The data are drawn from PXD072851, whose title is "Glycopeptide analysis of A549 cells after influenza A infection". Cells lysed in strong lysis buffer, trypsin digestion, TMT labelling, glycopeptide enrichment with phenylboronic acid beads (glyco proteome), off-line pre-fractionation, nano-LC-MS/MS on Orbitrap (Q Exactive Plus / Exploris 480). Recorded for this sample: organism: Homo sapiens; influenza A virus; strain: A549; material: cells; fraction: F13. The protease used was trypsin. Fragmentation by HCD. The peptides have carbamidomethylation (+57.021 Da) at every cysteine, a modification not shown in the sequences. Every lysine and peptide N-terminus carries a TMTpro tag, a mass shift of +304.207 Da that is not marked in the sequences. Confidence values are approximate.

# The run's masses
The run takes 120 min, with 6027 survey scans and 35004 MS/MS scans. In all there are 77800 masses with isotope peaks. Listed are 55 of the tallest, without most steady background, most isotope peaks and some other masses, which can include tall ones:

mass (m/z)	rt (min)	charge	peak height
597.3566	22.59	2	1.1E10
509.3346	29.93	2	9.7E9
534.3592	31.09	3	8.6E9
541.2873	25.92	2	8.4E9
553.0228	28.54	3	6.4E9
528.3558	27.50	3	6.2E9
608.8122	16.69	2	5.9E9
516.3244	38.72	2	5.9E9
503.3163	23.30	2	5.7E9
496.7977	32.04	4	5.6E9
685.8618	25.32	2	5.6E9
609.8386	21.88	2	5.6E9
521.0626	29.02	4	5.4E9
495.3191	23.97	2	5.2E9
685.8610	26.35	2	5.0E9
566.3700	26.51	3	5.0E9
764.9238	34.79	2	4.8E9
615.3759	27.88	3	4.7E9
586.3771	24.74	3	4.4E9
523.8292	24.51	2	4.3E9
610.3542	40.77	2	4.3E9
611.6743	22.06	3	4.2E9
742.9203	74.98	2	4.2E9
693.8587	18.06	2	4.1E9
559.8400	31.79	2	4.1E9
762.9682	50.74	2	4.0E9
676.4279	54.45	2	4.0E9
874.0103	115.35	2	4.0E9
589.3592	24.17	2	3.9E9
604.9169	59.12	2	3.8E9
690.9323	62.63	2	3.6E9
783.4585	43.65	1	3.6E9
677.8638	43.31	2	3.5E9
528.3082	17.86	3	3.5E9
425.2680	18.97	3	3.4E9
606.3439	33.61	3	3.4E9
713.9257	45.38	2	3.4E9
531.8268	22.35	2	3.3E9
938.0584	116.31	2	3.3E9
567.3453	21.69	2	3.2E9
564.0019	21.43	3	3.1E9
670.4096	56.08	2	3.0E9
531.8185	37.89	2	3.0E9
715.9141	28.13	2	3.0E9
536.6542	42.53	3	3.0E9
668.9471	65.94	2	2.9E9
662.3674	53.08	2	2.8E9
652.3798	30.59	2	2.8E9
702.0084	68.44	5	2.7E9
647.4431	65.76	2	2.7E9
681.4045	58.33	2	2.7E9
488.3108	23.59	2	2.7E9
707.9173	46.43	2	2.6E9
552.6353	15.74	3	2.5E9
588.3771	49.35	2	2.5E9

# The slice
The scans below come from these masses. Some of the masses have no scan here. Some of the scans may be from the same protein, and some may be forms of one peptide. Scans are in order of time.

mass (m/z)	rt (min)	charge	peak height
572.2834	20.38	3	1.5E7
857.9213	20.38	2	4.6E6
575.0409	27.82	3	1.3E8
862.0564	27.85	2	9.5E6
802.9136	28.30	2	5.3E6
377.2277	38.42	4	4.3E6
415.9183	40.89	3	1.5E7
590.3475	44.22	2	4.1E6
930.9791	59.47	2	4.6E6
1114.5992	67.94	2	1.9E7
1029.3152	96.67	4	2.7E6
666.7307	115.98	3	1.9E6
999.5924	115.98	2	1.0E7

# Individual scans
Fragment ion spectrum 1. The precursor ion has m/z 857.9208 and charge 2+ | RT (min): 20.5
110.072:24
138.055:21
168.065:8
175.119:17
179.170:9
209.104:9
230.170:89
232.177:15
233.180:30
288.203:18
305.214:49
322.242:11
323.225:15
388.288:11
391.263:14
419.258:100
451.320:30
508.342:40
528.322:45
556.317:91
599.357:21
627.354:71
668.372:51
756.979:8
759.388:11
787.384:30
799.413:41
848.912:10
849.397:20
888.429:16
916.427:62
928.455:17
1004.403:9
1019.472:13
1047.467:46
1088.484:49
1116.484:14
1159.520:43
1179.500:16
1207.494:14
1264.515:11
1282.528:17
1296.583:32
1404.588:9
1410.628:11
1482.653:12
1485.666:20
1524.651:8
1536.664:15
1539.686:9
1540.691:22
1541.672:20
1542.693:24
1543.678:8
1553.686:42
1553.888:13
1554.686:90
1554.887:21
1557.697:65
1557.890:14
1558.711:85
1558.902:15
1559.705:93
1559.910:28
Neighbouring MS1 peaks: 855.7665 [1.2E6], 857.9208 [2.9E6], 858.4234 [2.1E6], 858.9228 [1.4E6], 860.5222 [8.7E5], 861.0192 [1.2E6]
Likeliest peptide: NHACEMCGK (confidence 0.99)
Protein: Vascular endothelial zinc finger 1 (VEZF1, Q14119) (or a close relative)
Interpreted peaks:
y1 451.320
y2 508.342
y3 668.372
y4 799.413
y5 928.455
y6 1088.484
y7 1159.520
y8 1296.583
b1 419.258
b2 556.317
b3 627.354
b4 787.384
b5 916.427
b6 1047.467
b7 1207.494
b8 1264.515
a1 391.263
a2 528.322
a3 599.357
a4 759.388
a5 888.429
a6 1019.472
a7 1179.500
prec-H2O++ 848.912
HA internal 209.104
H immonium 110.072
tag ion 305.214

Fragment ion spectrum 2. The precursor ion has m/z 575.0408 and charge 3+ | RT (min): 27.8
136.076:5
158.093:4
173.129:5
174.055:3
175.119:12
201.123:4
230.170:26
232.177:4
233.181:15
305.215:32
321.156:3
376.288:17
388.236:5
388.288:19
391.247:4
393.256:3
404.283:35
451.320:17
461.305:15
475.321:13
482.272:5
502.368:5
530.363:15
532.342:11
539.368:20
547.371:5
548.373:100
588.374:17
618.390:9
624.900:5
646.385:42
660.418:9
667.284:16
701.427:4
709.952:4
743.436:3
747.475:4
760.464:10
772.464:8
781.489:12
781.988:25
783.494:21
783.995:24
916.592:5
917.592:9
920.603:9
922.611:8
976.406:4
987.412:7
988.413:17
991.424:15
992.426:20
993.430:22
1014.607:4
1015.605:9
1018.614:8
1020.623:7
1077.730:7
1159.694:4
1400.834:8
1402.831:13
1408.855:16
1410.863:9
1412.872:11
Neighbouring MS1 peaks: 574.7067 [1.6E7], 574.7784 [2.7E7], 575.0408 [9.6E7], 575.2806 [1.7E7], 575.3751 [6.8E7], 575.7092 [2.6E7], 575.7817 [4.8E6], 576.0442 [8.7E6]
Likeliest peptide: VAGNPKPK (confidence 0.99)
Protein: Palladin (PALLD, Q8WX93)
Interpreted peaks:
y1 451.320
y2 548.373
y4 1077.730
y4++ 539.368
y6++ 624.900
y7++ 660.418
b1 404.283
b2 475.321
b3 532.342
b4 646.385
b5 743.436
b6++ 588.374
y2-H2O 530.363
a1 376.288
a4 618.390
GNPK internal 701.427
tag ion 305.215

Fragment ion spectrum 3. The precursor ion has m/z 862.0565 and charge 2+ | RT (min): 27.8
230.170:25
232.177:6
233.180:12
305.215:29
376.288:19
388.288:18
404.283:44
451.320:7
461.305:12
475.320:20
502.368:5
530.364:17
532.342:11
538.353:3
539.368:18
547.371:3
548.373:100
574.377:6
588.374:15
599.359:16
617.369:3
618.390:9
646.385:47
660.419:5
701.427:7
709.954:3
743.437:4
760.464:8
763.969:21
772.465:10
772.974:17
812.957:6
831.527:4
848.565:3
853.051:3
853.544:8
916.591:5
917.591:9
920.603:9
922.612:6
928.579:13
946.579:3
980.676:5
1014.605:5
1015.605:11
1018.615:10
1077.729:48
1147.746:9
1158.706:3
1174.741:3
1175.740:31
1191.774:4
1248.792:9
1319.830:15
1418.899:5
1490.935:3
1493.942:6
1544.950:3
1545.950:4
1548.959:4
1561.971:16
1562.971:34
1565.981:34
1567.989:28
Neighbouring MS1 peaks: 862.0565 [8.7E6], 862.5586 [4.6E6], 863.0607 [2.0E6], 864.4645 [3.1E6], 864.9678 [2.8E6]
The same neutral mass as scan 2, at another charge and at about the same time. The peaks in common include that scan's b4, b5, b6++, y1, y2, y4, y4++ and y7++.
Likeliest peptide: VAGNPKPK (confidence 0.99)
Protein: Palladin (PALLD, Q8WX93)
Interpreted peaks:
y1 451.320
y2 548.373
y3 980.676
y4 1077.729
y4++ 539.368
y5 1191.774
y6 1248.792
y7 1319.830
y7++ 660.419
b1 404.283
b2 475.320
b3 532.342
b4 646.385
b5 743.437
b6 1175.740
b6++ 588.374
y2-H2O 530.364
y5-NH3 1174.741
b6-NH3 1158.706
a1 376.288
a4 618.390
a6 1147.746
prec-H2O++ 853.051
prec-NH3++ 853.544
GNPK internal 701.427
tag ion 305.215

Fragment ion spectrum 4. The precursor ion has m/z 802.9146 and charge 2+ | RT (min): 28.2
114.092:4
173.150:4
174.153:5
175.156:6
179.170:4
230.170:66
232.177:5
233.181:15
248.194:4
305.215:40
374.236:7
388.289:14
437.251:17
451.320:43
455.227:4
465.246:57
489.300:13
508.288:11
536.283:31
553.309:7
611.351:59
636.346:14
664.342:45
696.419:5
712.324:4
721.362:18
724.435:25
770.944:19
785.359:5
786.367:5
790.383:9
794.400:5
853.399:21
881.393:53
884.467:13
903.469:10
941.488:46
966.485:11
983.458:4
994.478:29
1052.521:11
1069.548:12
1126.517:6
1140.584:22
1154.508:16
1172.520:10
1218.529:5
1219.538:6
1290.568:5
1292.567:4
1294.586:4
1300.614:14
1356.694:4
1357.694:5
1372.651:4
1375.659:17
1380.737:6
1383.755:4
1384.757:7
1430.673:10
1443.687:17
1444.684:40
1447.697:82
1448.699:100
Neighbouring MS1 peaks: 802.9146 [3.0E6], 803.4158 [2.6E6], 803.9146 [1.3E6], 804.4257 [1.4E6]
Likeliest peptide: CAQGCICK (confidence 0.99)
Protein: Metallothionein-2 (MT2A, P02795) (or a close relative)
Interpreted peaks:
y1 451.320
y2 611.351
y3 724.435
y4 884.467
y5 941.488
y6 1069.548
y7 1140.584
b1 465.246
b2 536.283
b3 664.342
b4 721.362
b5 881.393
b6 994.478
b7 1154.508
y6-NH3 1052.521
a1 437.251
a2 508.288
a3 636.346
a5 853.399
a6 966.485
a7 1126.517
prec-NH3++ 794.400
tag ion 305.215

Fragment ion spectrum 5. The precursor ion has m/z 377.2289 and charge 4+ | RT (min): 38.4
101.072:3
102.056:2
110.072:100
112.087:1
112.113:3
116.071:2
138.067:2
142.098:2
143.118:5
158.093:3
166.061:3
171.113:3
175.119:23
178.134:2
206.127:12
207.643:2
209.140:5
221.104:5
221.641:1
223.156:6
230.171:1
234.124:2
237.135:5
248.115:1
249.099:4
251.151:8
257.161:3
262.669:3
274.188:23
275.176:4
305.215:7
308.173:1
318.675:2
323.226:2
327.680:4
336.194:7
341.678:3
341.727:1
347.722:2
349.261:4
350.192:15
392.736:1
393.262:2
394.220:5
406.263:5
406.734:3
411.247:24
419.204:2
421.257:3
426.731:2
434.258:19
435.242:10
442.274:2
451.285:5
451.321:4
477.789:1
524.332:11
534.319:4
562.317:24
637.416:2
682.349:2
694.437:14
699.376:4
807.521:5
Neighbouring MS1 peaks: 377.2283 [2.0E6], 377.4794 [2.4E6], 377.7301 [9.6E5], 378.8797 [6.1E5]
Likeliest peptide: EQHLGLLHVR (confidence 0.99)
Protein: Microtubule-actin cross-linking factor 1, isoforms 6/7 (MACF1, O94854)
Interpreted peaks:
y1 175.119
y2 274.188
y3 411.247
y3++ 206.127
y4 524.332
y4++ 262.669
y5 637.416
y6 694.437
y6++ 347.722
y7 807.521
b1 434.258
b2 562.317
b3 699.376
b3++ 350.192
b4++ 406.734
b5++ 435.242
y1-NH3 158.093
y2-NH3 257.161
y3-NH3 394.220
b3-NH3 682.349
b3-NH3++ 341.678
b5-NH3++ 426.731
a1 406.263
a2 534.319
LG-CO internal 143.118
LG internal 171.113
HV-CO internal 209.140
HL-CO internal 223.156
HV internal 237.135
HL internal 251.151
HLG internal 308.173
HLGL internal 421.257
Q immonium 101.072
E immonium 102.056
H immonium 110.072
R-NH3 immonium 112.087
tag ion 305.215

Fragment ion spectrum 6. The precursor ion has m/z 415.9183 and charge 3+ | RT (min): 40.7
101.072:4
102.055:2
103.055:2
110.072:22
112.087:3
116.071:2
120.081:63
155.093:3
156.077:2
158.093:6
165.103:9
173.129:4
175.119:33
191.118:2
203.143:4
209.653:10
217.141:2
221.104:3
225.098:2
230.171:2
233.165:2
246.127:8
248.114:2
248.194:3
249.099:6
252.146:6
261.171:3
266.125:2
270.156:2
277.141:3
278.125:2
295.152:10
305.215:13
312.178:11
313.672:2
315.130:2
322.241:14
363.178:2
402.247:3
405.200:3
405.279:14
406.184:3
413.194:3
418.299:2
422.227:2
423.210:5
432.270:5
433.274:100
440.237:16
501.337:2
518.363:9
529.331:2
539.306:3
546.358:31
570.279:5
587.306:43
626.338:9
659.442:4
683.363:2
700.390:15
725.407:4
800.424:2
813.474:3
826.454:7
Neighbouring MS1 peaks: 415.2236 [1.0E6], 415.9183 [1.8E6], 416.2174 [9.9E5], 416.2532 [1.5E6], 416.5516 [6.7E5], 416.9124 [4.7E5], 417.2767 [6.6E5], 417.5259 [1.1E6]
Likeliest peptide: QILFQHR (confidence 0.99)
Protein: E3 UFM1-protein ligase 1 (UFL1, O94874)
Interpreted peaks:
y1 175.119
y2 312.178
y3 440.237
y4 587.306
y5 700.390
y6 813.474
b1 433.274
b2 546.358
b3 659.442
y1-NH3 158.093
y2-NH3 295.152
y3-H2O 422.227
y3-NH3 423.210
y4-NH3 570.279
y5-NH3 683.363
b2-NH3 529.331
a1 405.279
a2 518.363
QH internal 266.125
FQH internal 413.194
Q immonium 101.072
H immonium 110.072
R-NH3 immonium 112.087
F immonium 120.081
tag ion 305.215

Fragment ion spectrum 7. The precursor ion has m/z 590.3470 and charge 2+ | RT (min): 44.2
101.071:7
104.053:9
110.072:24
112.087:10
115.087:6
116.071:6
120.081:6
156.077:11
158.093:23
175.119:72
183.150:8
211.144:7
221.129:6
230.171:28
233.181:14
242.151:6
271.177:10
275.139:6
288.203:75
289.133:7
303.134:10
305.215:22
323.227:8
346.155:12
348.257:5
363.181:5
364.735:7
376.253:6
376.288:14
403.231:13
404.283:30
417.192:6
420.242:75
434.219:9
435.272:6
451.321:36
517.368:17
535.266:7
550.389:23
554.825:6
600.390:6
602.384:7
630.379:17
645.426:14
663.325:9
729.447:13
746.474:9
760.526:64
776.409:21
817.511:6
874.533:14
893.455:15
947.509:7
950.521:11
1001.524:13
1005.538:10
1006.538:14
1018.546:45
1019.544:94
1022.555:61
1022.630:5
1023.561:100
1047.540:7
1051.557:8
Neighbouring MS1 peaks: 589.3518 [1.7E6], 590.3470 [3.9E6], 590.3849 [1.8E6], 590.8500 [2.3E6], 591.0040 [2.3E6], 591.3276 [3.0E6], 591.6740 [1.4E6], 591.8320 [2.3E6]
Likeliest peptide: VLQTAGMR (confidence 0.99)
Protein: FERM, ARHGEF and pleckstrin domain-containing protein 2 (FARP2, O94887)
Interpreted peaks:
y1 175.119
y3 363.181
y4 434.219
y5 535.266
y6 663.325
y7 776.409
b1 404.283
b2 517.368
b3 645.426
b4 746.474
b5 817.511
b6 874.533
y1-NH3 158.093
y2-NH3 289.133
y3-NH3 346.155
y4-NH3 417.192
b4-NH3 729.447
a1 376.288
Q immonium 101.071
M immonium 104.053
R-NH3 immonium 112.087
tag ion 305.215

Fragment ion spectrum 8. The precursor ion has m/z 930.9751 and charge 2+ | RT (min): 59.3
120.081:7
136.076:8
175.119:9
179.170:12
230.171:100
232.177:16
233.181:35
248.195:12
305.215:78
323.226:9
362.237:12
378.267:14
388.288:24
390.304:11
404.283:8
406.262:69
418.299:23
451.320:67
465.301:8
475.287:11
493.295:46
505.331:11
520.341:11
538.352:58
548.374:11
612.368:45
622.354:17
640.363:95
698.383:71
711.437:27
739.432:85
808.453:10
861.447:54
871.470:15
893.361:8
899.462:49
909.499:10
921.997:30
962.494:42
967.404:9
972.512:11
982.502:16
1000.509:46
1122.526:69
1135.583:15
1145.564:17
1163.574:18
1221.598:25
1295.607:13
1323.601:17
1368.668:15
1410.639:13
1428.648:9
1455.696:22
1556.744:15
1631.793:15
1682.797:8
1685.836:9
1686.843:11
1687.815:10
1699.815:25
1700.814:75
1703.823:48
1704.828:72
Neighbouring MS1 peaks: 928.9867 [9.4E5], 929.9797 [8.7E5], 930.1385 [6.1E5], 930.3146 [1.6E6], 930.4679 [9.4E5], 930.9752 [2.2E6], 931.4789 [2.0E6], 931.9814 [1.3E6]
Likeliest peptide: TSFVCTYCSK (confidence 0.99)
Protein: Vascular endothelial zinc finger 1 (VEZF1, Q14119)
Interpreted peaks:
y1 451.320
y2 538.352
y3 698.383
y4 861.447
y5 962.494
y6 1122.526
y7 1221.598
y8 1368.668
y9 1455.696
b1 406.262
b2 493.295
b3 640.363
b4 739.432
b5 899.462
b6 1000.509
b7 1163.574
b8 1323.601
b9 1410.639
y2-H2O 520.341
b2-H2O 475.287
b3-H2O 622.354
b6-H2O 982.502
b7-H2O 1145.564
a1 378.267
a2 465.301
a3 612.368
a4 711.437
a5 871.470
a6 972.512
a7 1135.583
a8 1295.607
F immonium 120.081
Y immonium 136.076
tag ion 305.215

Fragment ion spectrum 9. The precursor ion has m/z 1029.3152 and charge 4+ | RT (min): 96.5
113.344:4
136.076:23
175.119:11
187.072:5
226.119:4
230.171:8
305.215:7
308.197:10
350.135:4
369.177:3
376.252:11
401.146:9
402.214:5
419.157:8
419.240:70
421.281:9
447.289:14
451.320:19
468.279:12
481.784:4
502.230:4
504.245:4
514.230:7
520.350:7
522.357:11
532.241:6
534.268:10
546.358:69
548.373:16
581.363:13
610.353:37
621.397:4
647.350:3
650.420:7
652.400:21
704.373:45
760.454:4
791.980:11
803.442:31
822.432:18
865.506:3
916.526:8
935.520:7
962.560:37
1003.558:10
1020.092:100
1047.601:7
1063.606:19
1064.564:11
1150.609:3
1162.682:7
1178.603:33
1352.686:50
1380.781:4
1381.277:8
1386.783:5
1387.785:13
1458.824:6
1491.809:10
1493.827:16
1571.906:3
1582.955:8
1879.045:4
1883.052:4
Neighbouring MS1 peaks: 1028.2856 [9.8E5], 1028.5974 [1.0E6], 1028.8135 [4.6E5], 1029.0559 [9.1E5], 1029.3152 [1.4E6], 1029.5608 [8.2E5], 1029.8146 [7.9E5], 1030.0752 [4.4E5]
Likeliest peptide: not identified

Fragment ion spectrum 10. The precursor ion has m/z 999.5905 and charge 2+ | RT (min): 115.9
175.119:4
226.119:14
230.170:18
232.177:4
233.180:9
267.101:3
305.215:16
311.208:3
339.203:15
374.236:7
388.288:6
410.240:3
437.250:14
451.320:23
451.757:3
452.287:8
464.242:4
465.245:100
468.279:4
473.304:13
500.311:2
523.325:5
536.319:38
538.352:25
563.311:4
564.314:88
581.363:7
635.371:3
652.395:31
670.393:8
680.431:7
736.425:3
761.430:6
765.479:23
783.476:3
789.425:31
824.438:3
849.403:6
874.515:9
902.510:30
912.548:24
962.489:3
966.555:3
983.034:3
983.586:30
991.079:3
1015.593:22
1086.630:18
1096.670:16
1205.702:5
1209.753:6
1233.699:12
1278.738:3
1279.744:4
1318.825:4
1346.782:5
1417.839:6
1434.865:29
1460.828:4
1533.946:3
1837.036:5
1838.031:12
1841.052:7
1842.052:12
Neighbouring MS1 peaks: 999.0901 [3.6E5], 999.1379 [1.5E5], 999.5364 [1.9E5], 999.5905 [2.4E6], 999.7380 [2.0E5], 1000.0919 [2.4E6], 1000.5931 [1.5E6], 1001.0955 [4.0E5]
Likeliest peptide: CVPQIIAFLNSK (confidence 0.99)
Protein: E3 UFM1-protein ligase 1 (UFL1, O94874)
Interpreted peaks:
y1 451.320
y2 538.352
y3 652.395
y4 765.479
y5 912.548
y6 983.586
y7 1096.670
y8 1209.753
y10 1434.865
y11 1533.946
b1 465.245
b2 564.314
b4 789.425
b5 902.510
b6 1015.593
b7 1086.630
b8 1233.699
b9 1346.782
b10 1460.828
y3-NH3 635.371
y6-NH3 966.555
y10-NH3 1417.839
a1 437.250
a2 536.319
a4 761.430
a5 874.515
a8 1205.702
prec-NH3++ 991.079
PQ internal 226.119
PQI internal 339.203
PQII internal 452.287
PQIIA internal 523.325
PQIIAF internal 670.393
tag ion 305.215

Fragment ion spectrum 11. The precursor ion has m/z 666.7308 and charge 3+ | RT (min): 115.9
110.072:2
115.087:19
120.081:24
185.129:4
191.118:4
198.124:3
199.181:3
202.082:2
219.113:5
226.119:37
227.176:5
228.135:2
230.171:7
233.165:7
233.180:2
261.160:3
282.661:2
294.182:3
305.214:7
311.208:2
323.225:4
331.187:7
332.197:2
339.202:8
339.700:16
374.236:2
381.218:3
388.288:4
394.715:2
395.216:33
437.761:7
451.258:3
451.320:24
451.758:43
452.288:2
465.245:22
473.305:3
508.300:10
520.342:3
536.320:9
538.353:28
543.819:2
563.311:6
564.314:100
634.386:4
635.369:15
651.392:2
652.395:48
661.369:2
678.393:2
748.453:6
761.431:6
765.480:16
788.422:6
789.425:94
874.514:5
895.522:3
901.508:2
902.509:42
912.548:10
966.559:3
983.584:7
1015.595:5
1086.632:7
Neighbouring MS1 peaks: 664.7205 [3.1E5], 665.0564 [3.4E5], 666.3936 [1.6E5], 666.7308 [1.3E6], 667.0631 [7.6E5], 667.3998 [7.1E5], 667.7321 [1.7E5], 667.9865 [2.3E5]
The same neutral mass as scan 10, at another charge and at about the same time. Shared peaks include that scan's b6, b7, y1, y2, y3, y4, y5 and y6.
Likeliest peptide: CVPQIIAFLNSK (confidence 0.99)
Protein: E3 UFM1-protein ligase 1 (UFL1, O94874)
Interpreted peaks:
y1 451.320
y2 538.353
y3 652.395
y4 765.480
y5 912.548
y6 983.584
b1 465.245
b2 564.314
b3 661.369
b4 789.425
b5 902.509
b6 1015.595
b7 1086.632
y2-H2O 520.342
y3-H2O 634.386
y3-NH3 635.369
y4-NH3 748.453
y4-H2O++ 374.236
y5-NH3 895.522
y6-NH3 966.559
a2 536.320
a4 761.431
a5 874.514
IA internal 185.129
AF-CO internal 191.118
PQ-CO internal 198.124
II-CO internal 199.181
NS internal 202.082
AF internal 219.113
PQ internal 226.119
II internal 227.176
LN internal 228.135
FL-CO internal 233.165
FL internal 261.160
IAF internal 332.197
PQI internal 339.202
PQII internal 452.288
F immonium 120.081
tag ion 305.214

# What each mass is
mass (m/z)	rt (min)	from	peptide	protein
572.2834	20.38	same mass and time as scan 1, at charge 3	NHACEMCGK	VEZF1 (or a close relative)
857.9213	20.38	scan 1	NHACEMCGK	VEZF1 (or a close relative)
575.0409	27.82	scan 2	VAGNPKPK	PALLD
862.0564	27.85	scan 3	VAGNPKPK	PALLD
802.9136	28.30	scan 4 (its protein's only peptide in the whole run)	CAQGCICK	MT2A (or a close relative) (rests on one peptide)
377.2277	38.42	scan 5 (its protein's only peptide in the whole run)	EQHLGLLHVR	MACF1 (rests on one peptide)
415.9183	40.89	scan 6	QILFQHR	UFL1
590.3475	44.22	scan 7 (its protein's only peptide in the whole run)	VLQTAGMR	FARP2 (rests on one peptide)
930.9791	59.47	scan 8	TSFVCTYCSK	VEZF1
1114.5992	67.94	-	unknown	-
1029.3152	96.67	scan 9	unknown	-
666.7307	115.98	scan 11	CVPQIIAFLNSK	UFL1
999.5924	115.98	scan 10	CVPQIIAFLNSK	UFL1

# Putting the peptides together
- Scans 1 and 8: 2 peptides of Vascular endothelial zinc finger 1 (VEZF1, Q14119). These scans cover residues 72-81 and 173-181 of its 521 residues. 1 of the peptides could also come from a close relative.
- Scans 6, 10 and 11: 2 peptides of E3 UFM1-protein ligase 1 (UFL1, O94874). These scans cover residues 663-669 and 708-719 of its 794 residues.